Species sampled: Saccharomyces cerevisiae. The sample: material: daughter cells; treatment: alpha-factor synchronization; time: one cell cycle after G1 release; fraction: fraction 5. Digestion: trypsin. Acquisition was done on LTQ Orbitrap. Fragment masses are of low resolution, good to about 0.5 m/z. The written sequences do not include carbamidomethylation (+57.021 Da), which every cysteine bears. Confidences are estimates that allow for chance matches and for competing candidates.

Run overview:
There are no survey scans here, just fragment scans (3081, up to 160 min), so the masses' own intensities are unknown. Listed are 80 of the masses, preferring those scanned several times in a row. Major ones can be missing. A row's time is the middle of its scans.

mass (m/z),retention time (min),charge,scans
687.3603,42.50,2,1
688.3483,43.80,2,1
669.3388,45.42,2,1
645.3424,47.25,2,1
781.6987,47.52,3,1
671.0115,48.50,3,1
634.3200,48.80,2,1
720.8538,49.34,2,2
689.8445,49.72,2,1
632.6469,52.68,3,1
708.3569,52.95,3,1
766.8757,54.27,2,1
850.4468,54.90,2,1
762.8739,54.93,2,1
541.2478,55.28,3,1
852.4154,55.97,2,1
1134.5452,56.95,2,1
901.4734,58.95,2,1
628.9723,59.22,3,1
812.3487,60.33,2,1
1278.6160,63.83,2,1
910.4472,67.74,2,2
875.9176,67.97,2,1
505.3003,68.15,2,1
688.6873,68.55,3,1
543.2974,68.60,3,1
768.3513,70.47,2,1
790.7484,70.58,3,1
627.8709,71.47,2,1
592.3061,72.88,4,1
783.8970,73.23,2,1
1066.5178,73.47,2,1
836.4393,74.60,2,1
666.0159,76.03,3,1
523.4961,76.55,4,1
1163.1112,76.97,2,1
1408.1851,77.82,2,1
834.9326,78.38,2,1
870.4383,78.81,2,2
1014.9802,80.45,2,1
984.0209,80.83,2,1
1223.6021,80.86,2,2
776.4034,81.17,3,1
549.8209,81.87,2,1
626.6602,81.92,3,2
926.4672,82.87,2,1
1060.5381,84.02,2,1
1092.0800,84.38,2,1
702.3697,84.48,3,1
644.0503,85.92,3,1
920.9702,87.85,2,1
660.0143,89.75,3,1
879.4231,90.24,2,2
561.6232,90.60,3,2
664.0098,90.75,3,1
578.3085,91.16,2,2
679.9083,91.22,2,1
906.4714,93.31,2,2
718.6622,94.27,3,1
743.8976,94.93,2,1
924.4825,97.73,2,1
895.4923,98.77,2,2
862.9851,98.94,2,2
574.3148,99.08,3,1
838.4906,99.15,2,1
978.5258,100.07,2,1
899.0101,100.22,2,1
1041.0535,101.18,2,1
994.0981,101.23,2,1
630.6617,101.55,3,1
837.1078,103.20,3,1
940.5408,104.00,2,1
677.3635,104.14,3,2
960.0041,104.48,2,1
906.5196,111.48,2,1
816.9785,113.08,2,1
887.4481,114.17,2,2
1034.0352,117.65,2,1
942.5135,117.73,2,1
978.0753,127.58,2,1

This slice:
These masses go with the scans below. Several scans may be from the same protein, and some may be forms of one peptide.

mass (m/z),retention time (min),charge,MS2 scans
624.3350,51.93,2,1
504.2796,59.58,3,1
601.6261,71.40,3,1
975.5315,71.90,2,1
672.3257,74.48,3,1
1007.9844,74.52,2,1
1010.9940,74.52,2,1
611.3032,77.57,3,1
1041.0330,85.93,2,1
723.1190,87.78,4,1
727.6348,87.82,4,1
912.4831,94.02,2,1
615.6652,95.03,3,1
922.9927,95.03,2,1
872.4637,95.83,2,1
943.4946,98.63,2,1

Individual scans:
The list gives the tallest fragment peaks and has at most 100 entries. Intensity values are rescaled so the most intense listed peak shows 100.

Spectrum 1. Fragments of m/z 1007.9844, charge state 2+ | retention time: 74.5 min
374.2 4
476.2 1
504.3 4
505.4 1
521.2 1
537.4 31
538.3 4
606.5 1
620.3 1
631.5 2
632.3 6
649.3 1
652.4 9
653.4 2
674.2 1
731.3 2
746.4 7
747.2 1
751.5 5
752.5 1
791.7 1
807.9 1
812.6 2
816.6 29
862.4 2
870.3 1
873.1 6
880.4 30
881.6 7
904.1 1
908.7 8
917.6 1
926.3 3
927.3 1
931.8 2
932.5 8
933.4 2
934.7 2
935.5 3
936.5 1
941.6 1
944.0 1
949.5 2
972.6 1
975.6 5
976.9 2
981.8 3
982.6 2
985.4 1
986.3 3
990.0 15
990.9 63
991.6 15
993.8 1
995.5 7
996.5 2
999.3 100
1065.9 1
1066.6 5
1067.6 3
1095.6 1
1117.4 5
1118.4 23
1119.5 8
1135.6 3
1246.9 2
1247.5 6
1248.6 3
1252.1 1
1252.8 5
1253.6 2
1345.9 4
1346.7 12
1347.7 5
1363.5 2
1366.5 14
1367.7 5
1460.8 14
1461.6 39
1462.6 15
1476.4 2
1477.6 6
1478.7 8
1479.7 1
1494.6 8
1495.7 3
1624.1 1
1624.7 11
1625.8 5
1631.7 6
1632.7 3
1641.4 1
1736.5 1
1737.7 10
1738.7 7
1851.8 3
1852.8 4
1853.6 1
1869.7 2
Rank 1: QAAIHQNWADEVDYLNK [0.99]
Fragment annotation: 374.2 [y3]; 504.3 [b5-NH3]; 505.4 [b5-NH3 iso1]; 537.4 [y4]; 538.3 [y4 iso1]; 631.5 [b6-H2O]; 632.3 [b6-NH3]; 652.4 [y5]; 653.4 [y5 iso1]; 746.4 [b7-NH3]; 747.2 [b7-NH3 iso1]; 751.5 [y6]; 752.5 [y6 iso1]; 816.6 [y13^2]; 873.1 [y14^2]; 880.4 [y7]; 881.6 [y7 iso1]; 908.7 [y15^2]; 932.5 [b8-NH3]; 933.4 [b8-NH3 iso1]; 995.5 [y8]; 996.5 [y8 iso1]; 999.3 [precursor-H2O^2]; 1066.6 [y9]; 1067.6 [y9 iso1]; 1118.4 [b10-NH3]; 1119.5 [b10-NH3 iso1]; 1135.6 [b10]; 1247.5 [b11-NH3]; 1248.6 [b11-NH3 iso1]; 1252.8 [y10]; 1253.6 [y10 iso1]; 1346.7 [b12-NH3]; 1347.7 [b12-NH3 iso1]; 1363.5 [b12]; 1366.5 [y11]; 1367.7 [y11 iso1]; 1460.8 [b13-H2O]; 1461.6 [b13-NH3]; 1462.6 [b13-NH3 iso1]; 1477.6 [y12-NH3]; 1478.7 [b13]; 1479.7 [b13 iso1]; 1494.6 [y12]; 1495.7 [y12 iso1]; 1624.7 [b14-NH3]; 1625.8 [b14-NH3 iso1]; 1631.7 [y13]; 1632.7 [y13 iso1]; 1737.7 [b15-NH3]; 1738.7 [b15-NH3 iso1]; 1851.8 [b16-NH3]; 1852.8 [b16-NH3 iso1]

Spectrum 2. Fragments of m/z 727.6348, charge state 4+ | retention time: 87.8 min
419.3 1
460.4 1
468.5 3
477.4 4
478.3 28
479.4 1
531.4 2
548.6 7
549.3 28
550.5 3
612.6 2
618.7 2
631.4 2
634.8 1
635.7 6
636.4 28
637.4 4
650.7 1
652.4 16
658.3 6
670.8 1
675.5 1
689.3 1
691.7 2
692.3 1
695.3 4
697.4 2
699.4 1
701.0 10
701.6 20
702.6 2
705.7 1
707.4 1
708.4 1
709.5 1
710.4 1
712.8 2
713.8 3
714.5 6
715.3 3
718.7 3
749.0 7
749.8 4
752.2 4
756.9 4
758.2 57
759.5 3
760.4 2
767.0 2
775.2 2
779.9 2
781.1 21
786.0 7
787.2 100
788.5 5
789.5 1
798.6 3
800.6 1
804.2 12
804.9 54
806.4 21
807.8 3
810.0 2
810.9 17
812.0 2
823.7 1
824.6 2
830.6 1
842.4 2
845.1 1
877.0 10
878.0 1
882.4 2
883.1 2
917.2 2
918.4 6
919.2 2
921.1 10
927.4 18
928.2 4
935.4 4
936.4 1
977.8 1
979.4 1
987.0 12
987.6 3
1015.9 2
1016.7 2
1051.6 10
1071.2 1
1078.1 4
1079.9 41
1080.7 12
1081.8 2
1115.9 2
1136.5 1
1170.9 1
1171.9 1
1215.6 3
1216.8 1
Rank 1: SDDTPAK[Label:13C(6)]PSSSGMK[Label:13C(6)]PFLTLEGISAPLDK[Label:13C(6)] [0.99]
Fragment annotation: 478.3 [y4]; 479.4 [y4 iso1]; 549.3 [y5]; 550.5 [y5 iso1]; 636.4 [y6]; 637.4 [y6 iso1]; 701.6 [b14^2 or b20^3]; 758.2 [b22^3]; 787.2 [b23^3]; 788.5 [y8-H2O]; 789.5 [y8-H2O iso1]; 806.4 [y8]; 810.9 [b24^3]; 987.0 [b19^2]; 1051.6 [b20^2]; 1079.9 [b21^2]; 1215.6 [b24^2]

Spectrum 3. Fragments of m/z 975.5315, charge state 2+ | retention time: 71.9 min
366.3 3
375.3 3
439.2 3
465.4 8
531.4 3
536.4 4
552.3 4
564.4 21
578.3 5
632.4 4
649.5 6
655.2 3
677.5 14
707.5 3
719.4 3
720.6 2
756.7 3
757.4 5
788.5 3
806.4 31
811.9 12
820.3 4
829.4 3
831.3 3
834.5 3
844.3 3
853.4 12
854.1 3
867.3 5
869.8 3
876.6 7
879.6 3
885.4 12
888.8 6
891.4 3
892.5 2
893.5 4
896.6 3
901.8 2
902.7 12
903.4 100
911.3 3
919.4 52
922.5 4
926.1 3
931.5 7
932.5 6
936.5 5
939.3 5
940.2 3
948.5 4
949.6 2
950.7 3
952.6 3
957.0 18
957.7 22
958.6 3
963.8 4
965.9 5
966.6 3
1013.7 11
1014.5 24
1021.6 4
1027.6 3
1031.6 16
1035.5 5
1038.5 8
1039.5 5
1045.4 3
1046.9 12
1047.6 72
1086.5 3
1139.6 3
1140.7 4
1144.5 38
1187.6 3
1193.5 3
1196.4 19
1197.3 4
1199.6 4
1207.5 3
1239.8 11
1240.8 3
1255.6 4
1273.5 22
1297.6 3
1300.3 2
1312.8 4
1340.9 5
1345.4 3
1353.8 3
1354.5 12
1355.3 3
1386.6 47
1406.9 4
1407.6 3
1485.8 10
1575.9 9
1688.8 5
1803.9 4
Rank 1: VVEHVLELQPSSTGVLDK [0.99]
Fragment annotation: 375.3 [y3]; 465.4 [b4]; 531.4 [y5]; 536.4 [a5]; 564.4 [b5]; 632.4 [y6]; 649.5 [a6]; 677.5 [b6]; 719.4 [y7]; 806.4 [y8 or b7]; 811.9 [y15^2]; 885.4 [y9-H2O]; 891.4 [a8]; 902.7 [b17^2]; 903.4 [y9]; 919.4 [b8]; 1014.5 [y10-NH3]; 1031.6 [y10]; 1047.6 [b9]; 1144.5 [y11]; 1255.6 [y12-H2O]; 1273.5 [y12]; 1386.6 [y13]; 1485.8 [y14]; 1575.9 [b15]; 1688.8 [b16]; 1803.9 [b17]

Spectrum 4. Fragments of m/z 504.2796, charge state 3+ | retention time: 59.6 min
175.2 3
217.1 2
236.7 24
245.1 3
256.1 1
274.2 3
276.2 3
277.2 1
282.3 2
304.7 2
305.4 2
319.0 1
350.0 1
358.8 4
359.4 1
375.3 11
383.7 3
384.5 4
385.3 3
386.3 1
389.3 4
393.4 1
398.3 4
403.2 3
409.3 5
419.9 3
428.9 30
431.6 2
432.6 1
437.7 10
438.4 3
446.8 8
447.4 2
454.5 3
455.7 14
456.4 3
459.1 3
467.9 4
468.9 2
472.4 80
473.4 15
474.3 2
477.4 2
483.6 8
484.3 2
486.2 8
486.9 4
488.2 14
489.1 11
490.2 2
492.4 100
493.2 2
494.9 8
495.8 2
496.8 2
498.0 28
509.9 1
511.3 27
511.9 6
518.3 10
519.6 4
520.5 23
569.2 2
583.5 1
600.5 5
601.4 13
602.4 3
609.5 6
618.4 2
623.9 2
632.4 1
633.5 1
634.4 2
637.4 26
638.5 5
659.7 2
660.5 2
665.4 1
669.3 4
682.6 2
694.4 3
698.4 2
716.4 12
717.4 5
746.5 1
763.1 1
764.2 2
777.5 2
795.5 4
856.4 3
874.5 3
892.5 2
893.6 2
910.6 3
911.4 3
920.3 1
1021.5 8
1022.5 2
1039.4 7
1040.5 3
Rank 1: NTEPKIPEINVTR [0.85]; else another sequence or form [0.15]
Fragment annotation: 175.2 [y1]; 276.2 [y2]; 375.3 [y3]; 455.7 [b8^2]; 472.4 [y4-NH3]; 473.4 [y4-NH3 iso1]; 511.9 [b9^2]; 618.4 [b11^2]

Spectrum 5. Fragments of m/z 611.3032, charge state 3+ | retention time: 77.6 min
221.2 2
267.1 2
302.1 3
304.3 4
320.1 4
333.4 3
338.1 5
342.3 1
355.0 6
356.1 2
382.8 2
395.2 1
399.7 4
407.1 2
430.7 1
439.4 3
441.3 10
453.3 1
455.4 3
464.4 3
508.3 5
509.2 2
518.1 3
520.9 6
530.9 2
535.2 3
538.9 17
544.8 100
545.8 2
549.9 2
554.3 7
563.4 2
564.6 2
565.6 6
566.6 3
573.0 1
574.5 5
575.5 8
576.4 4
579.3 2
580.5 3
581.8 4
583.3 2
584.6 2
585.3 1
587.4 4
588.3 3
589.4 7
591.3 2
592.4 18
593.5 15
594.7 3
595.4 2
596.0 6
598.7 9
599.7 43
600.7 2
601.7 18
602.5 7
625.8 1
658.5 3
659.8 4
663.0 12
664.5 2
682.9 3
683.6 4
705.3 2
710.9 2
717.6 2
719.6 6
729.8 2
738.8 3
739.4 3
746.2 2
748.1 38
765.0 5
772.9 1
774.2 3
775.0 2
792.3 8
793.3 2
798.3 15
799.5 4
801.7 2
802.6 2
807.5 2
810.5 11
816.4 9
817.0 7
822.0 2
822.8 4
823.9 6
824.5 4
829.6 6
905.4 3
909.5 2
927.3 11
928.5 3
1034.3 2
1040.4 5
Rank 1: AEHGLVGQLEDELHER [0.99]
Fragment annotation: 320.1 [b3-H2O]; 338.1 [b3]; 441.3 [y3]; 508.3 [b5]; 509.2 [b5 iso1]; 538.9 [y14-H2O^3 or y14-NH3^3]; 544.8 [y14^3]; 554.3 [y4]; 663.0 [y11^2]; 748.1 [y13^2]; 765.0 [b14^2]; 792.3 [b8]; 793.3 [b8 iso1]; 798.3 [y6]; 799.5 [y6 iso1]; 816.4 [y14^2]; 905.4 [b9]; 927.3 [y7]; 928.5 [y7 iso1]; 1040.4 [y8]

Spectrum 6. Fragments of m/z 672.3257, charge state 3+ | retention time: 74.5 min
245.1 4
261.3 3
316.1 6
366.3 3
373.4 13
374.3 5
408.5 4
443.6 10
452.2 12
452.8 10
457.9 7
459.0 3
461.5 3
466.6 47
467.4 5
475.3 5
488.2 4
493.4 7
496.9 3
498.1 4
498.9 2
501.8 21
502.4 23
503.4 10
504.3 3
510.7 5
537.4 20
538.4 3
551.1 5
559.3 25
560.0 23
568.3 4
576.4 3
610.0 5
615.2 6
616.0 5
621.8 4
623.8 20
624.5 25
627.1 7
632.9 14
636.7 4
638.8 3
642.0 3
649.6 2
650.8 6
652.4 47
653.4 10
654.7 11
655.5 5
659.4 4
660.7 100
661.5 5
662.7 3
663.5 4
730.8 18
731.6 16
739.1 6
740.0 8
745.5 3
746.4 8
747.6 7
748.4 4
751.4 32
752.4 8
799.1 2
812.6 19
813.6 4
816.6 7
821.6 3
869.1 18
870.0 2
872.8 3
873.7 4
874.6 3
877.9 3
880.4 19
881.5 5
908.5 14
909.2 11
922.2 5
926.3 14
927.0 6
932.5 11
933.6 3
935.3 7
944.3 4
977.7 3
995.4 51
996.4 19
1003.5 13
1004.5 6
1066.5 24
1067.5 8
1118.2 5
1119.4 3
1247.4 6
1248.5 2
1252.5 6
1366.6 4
The same neutral mass as scan 1, at another charge and at about the same time. Recurring here: scan 1's y5, y6, y7, y8, y9, y10, y11 and y15^2.
Rank 1: QAAIHQNWADEVDYLNK [0.99]
Fragment annotation: 466.6 [b8-H2O^2 or b8-NH3^2]; 475.3 [b8^2]; 501.8 [b9-H2O^2]; 510.7 [b9^2]; 537.4 [y4]; 538.4 [y4 iso1]; 559.3 [b10-H2O^2]; 568.3 [b10^2]; 623.8 [b11-H2O^2 or y16-H2O^3]; 632.9 [b11^2]; 652.4 [y5]; 653.4 [y5 iso1]; 730.8 [b13-H2O^2]; 751.4 [y6]; 752.4 [y6 iso1]; 812.6 [b14-H2O^2]; 869.1 [b15-H2O^2]; 877.9 [b15^2]; 880.4 [y7]; 881.5 [y7 iso1]; 908.5 [y15^2]; 995.4 [y8]; 996.4 [y8 iso1]; 1066.5 [y9]; 1067.5 [y9 iso1]; 1252.5 [y10]; 1366.6 [y11]

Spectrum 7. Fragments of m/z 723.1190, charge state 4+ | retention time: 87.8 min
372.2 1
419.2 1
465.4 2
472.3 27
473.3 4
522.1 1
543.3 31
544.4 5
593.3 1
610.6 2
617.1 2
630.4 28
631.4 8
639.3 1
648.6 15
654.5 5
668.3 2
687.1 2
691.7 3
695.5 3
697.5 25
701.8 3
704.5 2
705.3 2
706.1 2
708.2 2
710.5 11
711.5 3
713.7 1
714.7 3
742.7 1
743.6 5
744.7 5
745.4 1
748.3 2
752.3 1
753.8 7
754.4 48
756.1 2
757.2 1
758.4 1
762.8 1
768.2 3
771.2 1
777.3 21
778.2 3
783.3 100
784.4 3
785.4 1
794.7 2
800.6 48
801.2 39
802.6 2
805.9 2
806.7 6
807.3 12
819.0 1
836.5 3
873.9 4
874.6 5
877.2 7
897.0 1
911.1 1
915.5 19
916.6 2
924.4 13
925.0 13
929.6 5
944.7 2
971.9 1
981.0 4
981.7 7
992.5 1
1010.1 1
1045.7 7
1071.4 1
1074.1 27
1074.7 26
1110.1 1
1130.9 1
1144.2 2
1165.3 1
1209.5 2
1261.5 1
Rank 1: SDDTPAKPSSSGMKPFLTLEGISAPLDK [0.99]
Fragment annotation: 472.3 [y4]; 473.3 [y4 iso1]; 543.3 [y5]; 544.4 [y5 iso1]; 630.4 [y6]; 648.6 [b19-H2O^3]; 695.5 [b14^2]; 697.5 [b20^3 or b7-H2O]; 710.5 [b21-H2O^3]; 743.6 [y7]; 754.4 [b22^3]; 777.3 [b23-H2O^3]; 783.3 [b23^3]; 800.6 [y8]; 915.5 [b18-H2O^2 or b27^3]; 924.4 [b18^2]; 929.6 [y9]; 981.0 [b19^2]; 1074.1 [b21^2]

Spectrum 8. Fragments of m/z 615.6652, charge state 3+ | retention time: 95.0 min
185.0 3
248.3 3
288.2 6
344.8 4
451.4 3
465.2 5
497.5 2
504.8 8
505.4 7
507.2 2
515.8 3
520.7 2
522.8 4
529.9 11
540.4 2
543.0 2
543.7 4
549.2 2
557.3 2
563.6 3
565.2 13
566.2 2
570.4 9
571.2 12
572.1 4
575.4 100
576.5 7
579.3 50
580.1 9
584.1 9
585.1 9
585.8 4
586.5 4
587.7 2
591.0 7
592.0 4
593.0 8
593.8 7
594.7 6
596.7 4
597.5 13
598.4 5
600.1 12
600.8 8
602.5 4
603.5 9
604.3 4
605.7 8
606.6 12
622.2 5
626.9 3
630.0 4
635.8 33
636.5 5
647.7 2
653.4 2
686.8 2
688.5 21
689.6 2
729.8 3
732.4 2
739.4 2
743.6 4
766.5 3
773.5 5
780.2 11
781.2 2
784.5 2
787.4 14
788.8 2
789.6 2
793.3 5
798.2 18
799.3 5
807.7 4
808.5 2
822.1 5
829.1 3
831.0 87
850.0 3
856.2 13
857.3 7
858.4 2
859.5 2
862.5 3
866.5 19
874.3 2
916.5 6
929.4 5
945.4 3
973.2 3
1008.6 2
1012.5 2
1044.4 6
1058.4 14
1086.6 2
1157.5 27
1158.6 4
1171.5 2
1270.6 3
Rank 1: LADSEHLYEVLPAFIK [0.99]
Fragment annotation: 185.0 [b2]; 465.2 [b8^2]; 529.9 [b9^2]; 540.4 [y9^2]; 557.3 [y5-H2O]; 570.4 [b10-H2O^2]; 575.4 [y5]; 576.5 [y5 iso1]; 579.3 [b10^2]; 635.8 [b11^2]; 653.4 [b6]; 688.5 [y6]; 689.6 [y6 iso1]; 729.8 [y12^2]; 773.5 [y13^2]; 787.4 [y7]; 793.3 [b14^2]; 831.0 [y14^2]; 850.0 [b15^2]; 866.5 [y15^2]; 916.5 [y8]; 929.4 [b8]; 1058.4 [b9]; 1157.5 [b10]; 1158.6 [b10 iso1]; 1270.6 [b11]

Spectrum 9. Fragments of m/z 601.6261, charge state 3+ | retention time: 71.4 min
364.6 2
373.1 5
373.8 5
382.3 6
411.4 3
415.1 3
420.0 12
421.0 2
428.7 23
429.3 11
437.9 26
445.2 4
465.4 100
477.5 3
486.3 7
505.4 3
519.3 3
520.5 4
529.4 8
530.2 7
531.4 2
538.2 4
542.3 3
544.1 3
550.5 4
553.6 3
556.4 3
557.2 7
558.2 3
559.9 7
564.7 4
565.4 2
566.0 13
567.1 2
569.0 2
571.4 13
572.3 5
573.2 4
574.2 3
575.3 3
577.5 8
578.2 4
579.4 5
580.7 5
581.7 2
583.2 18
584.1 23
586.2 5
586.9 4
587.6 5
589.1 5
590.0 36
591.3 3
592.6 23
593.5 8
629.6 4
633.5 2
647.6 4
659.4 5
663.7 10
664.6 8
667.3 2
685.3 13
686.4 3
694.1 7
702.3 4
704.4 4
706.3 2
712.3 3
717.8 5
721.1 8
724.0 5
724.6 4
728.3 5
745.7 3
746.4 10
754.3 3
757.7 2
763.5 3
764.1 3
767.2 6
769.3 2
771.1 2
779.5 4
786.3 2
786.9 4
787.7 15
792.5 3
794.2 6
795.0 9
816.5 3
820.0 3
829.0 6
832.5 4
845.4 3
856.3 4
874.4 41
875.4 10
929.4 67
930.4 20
Rank 1: KTAQDDSQPFFEYVK [0.99]
Fragment annotation: 428.7 [b8-H2O^2]; 429.3 [b4]; 437.9 [b8^2]; 465.4 [y7^2]; 529.4 [y8^2]; 685.3 [y5]; 686.4 [y5 iso1]; 746.4 [b7]; 787.7 [y13^2]; 832.5 [y6]; 874.4 [b8]; 875.4 [b8 iso1]; 929.4 [y7]; 930.4 [y7 iso1]

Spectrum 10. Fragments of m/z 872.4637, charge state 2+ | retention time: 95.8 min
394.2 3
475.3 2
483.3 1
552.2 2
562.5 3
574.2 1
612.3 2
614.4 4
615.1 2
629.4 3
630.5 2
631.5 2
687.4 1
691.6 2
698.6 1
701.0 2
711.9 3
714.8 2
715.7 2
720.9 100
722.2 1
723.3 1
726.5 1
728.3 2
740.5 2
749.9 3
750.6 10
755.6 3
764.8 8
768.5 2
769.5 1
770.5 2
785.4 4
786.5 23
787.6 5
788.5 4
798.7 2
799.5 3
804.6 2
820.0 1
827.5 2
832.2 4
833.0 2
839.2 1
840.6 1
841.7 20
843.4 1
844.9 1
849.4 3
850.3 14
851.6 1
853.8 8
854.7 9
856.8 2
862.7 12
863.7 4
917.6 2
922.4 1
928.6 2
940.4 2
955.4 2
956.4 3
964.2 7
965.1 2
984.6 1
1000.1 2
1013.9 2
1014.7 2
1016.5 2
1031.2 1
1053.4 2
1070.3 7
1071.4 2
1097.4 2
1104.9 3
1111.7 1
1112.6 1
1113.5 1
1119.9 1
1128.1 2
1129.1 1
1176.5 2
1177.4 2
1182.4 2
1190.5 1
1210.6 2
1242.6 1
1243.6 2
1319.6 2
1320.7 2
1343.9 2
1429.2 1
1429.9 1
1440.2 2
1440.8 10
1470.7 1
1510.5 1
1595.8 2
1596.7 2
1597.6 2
Rank 1: TAMPPTEVLLESIQSK [0.99]
Fragment annotation: 562.5 [y5]; 720.9 [y13^2]; 728.3 [b7]; 786.5 [y7-H2O or y14^2]; 804.6 [y7]; 1053.4 [b10]; 1182.4 [b11]; 1343.9 [y12]; 1440.8 [y13]

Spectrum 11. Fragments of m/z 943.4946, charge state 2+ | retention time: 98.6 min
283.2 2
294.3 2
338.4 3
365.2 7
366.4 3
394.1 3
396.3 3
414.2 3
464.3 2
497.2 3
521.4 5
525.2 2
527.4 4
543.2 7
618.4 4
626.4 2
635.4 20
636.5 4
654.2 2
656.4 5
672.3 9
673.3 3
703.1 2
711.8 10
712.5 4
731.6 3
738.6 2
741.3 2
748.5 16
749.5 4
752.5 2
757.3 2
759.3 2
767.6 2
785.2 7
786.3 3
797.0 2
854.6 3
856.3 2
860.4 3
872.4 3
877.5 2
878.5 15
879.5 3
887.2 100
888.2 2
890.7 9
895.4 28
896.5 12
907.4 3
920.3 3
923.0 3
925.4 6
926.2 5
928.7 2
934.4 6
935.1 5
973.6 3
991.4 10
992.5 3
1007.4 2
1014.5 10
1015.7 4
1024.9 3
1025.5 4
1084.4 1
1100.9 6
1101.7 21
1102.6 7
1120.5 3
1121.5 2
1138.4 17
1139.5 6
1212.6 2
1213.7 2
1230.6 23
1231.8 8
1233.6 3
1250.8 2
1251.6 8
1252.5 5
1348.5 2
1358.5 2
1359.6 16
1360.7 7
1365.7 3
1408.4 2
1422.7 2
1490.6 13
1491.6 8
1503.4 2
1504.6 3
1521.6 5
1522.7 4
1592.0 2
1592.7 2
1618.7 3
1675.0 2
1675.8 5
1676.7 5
Rank 1: IPGGAMEESLFINGVAFK[Label:13C(6)] [0.99]
Fragment annotation: 656.4 [b7]; 785.2 [b8]; 786.3 [b8 iso1]; 872.4 [b9]; 887.2 [y17^2]; 934.4 [precursor-H2O^2]; 1014.5 [y9]; 1015.7 [y9 iso1]; 1101.7 [y10]; 1102.6 [y10 iso1]; 1212.6 [y11-H2O]; 1213.7 [y11-H2O iso1]; 1230.6 [y11]; 1231.8 [y11 iso1]; 1359.6 [y12 or b13]; 1490.6 [y13]; 1491.6 [y13 iso1]; 1618.7 [y15]; 1675.8 [y16]; 1676.7 [y16 iso1]

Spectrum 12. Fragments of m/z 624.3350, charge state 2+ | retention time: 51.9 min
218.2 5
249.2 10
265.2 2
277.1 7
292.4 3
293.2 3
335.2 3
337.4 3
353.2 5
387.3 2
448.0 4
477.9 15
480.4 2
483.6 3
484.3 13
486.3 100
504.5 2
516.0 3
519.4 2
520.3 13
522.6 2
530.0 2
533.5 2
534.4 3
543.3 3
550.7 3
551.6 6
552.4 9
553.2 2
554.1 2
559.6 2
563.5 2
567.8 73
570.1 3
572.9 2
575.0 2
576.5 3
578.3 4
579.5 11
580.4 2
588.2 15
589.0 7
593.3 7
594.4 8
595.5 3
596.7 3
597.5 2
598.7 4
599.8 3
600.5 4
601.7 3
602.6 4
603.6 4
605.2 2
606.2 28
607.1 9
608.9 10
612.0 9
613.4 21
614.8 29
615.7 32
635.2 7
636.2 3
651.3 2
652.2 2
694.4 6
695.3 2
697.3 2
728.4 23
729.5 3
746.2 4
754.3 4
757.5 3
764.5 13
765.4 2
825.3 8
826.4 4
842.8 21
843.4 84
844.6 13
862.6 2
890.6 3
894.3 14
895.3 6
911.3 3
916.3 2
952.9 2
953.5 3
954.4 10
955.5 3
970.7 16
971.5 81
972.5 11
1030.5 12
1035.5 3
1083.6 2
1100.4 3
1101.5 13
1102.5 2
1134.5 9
Rank 1: no reliable match

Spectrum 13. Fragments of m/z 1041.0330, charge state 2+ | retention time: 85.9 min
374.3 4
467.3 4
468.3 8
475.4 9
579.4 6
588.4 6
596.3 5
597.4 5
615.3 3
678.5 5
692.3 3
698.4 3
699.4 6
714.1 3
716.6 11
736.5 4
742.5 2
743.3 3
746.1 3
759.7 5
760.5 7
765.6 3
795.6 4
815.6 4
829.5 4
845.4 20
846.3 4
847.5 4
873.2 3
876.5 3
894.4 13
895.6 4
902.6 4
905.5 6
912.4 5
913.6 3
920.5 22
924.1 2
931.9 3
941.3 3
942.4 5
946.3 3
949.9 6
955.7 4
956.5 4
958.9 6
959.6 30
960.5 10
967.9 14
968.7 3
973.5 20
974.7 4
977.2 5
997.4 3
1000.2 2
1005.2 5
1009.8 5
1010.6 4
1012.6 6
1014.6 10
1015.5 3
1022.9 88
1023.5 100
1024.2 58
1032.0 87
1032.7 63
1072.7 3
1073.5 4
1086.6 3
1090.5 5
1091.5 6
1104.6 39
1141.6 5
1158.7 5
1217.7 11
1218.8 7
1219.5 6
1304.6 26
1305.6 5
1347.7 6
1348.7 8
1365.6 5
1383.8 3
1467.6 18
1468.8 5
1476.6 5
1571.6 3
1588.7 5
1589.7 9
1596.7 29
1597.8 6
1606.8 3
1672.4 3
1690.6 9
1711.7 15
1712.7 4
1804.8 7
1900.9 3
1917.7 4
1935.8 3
Rank 1: QLKDEYSLMQEQLTNLK [0.99]
Fragment annotation: 374.3 [y3]; 467.3 [b4-H2O]; 468.3 [b4-NH3]; 475.4 [y4]; 588.4 [y5]; 596.3 [b5-H2O]; 597.4 [b5-NH3]; 698.4 [y6-H2O]; 699.4 [y6-NH3]; 716.6 [y6]; 760.5 [b6-NH3]; 845.4 [y7]; 920.5 [y15^2]; 956.5 [y8-NH3]; 967.9 [b16^2 or y16-H2O^2]; 973.5 [y8]; 974.7 [y8 iso1]; 1032.0 [precursor-H2O^2]; 1086.6 [y9-H2O]; 1090.5 [b9-H2O]; 1091.5 [b9-NH3]; 1104.6 [y9]; 1217.7 [y10]; 1218.8 [y10 iso1]; 1219.5 [b10-NH3]; 1304.6 [y11]; 1305.6 [y11 iso1]; 1347.7 [b11-H2O]; 1348.7 [b11-NH3]; 1365.6 [b11]; 1467.6 [y12]; 1476.6 [b12-NH3]; 1588.7 [b13-H2O]; 1589.7 [b13-NH3]; 1596.7 [y13]; 1597.8 [y13 iso1]; 1606.8 [b13]; 1690.6 [b14-NH3]; 1711.7 [y14]; 1712.7 [y14 iso1]; 1804.8 [b15-NH3]

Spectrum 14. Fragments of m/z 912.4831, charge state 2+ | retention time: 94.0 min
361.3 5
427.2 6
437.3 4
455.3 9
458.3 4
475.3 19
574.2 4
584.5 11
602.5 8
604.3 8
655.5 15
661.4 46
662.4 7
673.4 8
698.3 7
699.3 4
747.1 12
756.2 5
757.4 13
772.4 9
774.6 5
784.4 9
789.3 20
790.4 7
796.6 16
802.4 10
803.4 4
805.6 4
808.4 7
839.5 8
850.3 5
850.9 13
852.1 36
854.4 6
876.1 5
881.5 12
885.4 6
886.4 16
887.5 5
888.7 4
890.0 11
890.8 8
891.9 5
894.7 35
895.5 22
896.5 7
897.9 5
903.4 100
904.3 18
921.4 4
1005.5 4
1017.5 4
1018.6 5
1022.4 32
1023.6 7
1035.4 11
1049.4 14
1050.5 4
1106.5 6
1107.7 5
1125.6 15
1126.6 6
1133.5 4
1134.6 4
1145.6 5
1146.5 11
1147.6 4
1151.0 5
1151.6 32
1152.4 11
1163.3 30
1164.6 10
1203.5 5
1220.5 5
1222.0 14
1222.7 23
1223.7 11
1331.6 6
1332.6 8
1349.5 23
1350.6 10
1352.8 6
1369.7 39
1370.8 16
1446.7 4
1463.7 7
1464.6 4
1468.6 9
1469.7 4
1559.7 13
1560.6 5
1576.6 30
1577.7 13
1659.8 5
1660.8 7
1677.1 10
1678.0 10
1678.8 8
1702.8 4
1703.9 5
Rank 1: FIIAECITSQGESLKK [0.99]
Fragment annotation: 427.2 [b4-H2O]; 458.3 [y4-NH3]; 475.3 [y4]; 574.2 [b5]; 604.3 [y5]; 661.4 [y6]; 662.4 [y6 iso1]; 772.4 [y7-NH3]; 789.3 [y7]; 790.4 [y7 iso1]; 903.4 [precursor-H2O^2]; 1017.5 [b9-H2O]; 1035.4 [b9]; 1145.6 [b10-H2O]; 1146.5 [b10-NH3]; 1147.6 [b10-NH3 iso1]; 1163.3 [b10]; 1203.5 [b11-NH3]; 1220.5 [b11]; 1331.6 [b12-H2O]; 1332.6 [b12-NH3]; 1349.5 [b12]; 1350.6 [b12 iso1]; 1660.8 [b15-NH3]

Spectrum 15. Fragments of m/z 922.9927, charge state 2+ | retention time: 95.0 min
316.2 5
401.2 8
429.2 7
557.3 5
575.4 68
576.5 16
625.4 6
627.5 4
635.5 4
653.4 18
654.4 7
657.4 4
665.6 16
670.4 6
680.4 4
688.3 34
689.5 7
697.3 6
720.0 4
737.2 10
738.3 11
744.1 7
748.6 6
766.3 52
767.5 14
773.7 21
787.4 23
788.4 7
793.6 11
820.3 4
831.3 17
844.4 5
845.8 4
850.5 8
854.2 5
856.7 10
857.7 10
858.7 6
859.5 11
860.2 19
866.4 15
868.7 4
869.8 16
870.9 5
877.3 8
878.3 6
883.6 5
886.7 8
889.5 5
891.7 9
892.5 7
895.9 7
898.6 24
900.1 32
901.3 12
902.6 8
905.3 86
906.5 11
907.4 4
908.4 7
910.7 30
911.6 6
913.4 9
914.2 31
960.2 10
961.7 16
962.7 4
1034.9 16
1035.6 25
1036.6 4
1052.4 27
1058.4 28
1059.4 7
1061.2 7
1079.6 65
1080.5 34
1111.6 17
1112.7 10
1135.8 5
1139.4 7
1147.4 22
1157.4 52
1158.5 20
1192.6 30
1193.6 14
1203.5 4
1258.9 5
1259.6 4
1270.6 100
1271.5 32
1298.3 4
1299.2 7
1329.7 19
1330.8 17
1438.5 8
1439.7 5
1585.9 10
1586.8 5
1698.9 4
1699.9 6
Same neutral mass as scan 8, at another charge and at about the same time. Shared peaks include scan 8's b10, b11, b14^2, y5, y6, y7, y13^2 and y15^2.
Rank 1: LADSEHLYEVLPAFIK [0.99]
Fragment annotation: 557.3 [y5-H2O]; 575.4 [y5]; 576.5 [y5 iso1]; 653.4 [b6]; 654.4 [b6 iso1]; 665.6 [y11^2]; 670.4 [y6-H2O]; 688.3 [y6]; 738.3 [a7]; 766.3 [b7]; 767.5 [b7 iso1]; 773.7 [y13^2]; 787.4 [y7]; 788.4 [y7 iso1]; 793.6 [b14^2]; 866.4 [y15^2]; 901.3 [a8]; 914.2 [precursor-H2O^2]; 1058.4 [b9]; 1059.4 [b9 iso1]; 1079.6 [y9]; 1080.5 [y9 iso1]; 1139.4 [b10-H2O]; 1157.4 [b10]; 1158.5 [b10 iso1]; 1192.6 [y10]; 1193.6 [y10 iso1]; 1270.6 [b11]; 1271.5 [b11 iso1]; 1329.7 [y11]; 1330.8 [y11 iso1]; 1438.5 [b13]; 1439.7 [b13 iso1]; 1585.9 [b14]; 1586.8 [b14 iso1]; 1698.9 [b15]; 1699.9 [b15 iso1]

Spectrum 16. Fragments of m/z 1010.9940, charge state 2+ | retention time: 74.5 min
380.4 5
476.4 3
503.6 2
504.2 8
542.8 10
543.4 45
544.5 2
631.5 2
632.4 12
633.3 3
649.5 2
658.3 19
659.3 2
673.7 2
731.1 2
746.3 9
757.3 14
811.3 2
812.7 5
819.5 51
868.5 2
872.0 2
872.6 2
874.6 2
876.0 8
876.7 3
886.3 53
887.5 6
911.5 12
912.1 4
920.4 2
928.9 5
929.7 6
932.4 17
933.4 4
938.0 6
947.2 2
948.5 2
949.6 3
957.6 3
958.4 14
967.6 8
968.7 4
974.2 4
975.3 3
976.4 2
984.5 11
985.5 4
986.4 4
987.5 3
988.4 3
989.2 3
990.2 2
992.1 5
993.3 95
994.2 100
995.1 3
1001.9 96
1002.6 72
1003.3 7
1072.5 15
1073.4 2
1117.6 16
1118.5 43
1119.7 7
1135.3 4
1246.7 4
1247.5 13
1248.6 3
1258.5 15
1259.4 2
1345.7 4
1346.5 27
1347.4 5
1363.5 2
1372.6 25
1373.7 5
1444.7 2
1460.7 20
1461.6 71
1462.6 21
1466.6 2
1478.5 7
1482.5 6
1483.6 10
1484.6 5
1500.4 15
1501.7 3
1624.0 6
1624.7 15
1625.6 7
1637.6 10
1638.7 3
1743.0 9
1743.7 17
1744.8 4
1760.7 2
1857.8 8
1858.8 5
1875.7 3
Compared with scan 6, this peptide measures about 6.02 Da heavier. Shifted by that mass: that scan's y4 to 543.4, y5 to 658.3, y6 to 757.3, y7 to 886.3, y9 to 1072.5.
Rank 1: QAAIHQNWADEVDYLNK[Label:13C(6)] [0.99]
Fragment annotation: 380.4 [y3]; 504.2 [b5-NH3]; 543.4 [y4]; 544.5 [y4 iso1]; 632.4 [b6-NH3]; 633.3 [b6-NH3 iso1]; 649.5 [b6]; 658.3 [y5]; 659.3 [y5 iso1]; 746.3 [b7-NH3]; 757.3 [y6]; 819.5 [y13^2]; 876.0 [y14^2]; 886.3 [y7]; 887.5 [y7 iso1]; 911.5 [y15^2]; 932.4 [b8-NH3]; 933.4 [b8-NH3 iso1]; 949.6 [b8]; 984.5 [y8-NH3]; 985.5 [y8-NH3 iso1]; 1001.9 [precursor-H2O^2]; 1003.3 [b9-NH3]; 1072.5 [y9]; 1073.4 [y9 iso1]; 1117.6 [b10-H2O]; 1118.5 [b10-NH3]; 1135.3 [b10]; 1247.5 [b11-NH3]; 1248.6 [b11-NH3 iso1]; 1258.5 [y10]; 1259.4 [y10 iso1]; 1345.7 [b12-H2O]; 1346.5 [b12-NH3]; 1347.4 [b12-NH3 iso1]; 1363.5 [b12]; 1372.6 [y11]; 1373.7 [y11 iso1]; 1460.7 [b13-H2O]; 1461.6 [b13-NH3]; 1462.6 [b13-NH3 iso1]; 1478.5 [b13]; 1482.5 [y12-H2O]; 1483.6 [y12-NH3]; 1484.6 [y12-NH3 iso1]; 1500.4 [y12]; 1624.7 [b14-NH3]; 1625.6 [b14-NH3 iso1]; 1637.6 [y13]; 1638.7 [y13 iso1]

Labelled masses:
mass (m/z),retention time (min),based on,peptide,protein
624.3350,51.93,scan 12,unassigned,-
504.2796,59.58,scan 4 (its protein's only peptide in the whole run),NTEPKIPEINVTR,PXL1 (rests on one peptide)
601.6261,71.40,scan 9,KTAQDDSQPFFEYVK,YDL124W
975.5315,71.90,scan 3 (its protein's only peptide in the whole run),VVEHVLELQPSSTGVLDK,NRP1 (rests on one peptide)
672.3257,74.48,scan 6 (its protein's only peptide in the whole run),QAAIHQNWADEVDYLNK,SPE2 (rests on one peptide)
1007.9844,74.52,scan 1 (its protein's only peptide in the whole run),QAAIHQNWADEVDYLNK,SPE2 (rests on one peptide)
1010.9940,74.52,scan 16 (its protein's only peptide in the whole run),QAAIHQNWADEVDYLNK[Label:13C(6)],SPE2 (rests on one peptide)
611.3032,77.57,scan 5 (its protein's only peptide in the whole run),AEHGLVGQLEDELHER,BNI1 (rests on one peptide)
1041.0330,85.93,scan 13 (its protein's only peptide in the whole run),QLKDEYSLMQEQLTNLK,SWI6 (rests on one peptide)
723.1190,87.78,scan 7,SDDTPAKPSSSGMKPFLTLEGISAPLDK,LEU1
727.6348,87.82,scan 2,SDDTPAK[Label:13C(6)]PSSSGMK[Label:13C(6)]PFLTLEGISAPLDK[Label:13C(6)],LEU1
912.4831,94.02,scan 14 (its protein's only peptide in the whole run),FIIAECITSQGESLKK,LAM1 (rests on one peptide)
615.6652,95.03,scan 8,LADSEHLYEVLPAFIK,RUP1
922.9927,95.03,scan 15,LADSEHLYEVLPAFIK,RUP1
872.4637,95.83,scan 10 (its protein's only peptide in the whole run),TAMPPTEVLLESIQSK,CEF1 (rests on one peptide)
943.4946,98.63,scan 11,IPGGAMEESLFINGVAFK[Label:13C(6)],CCT7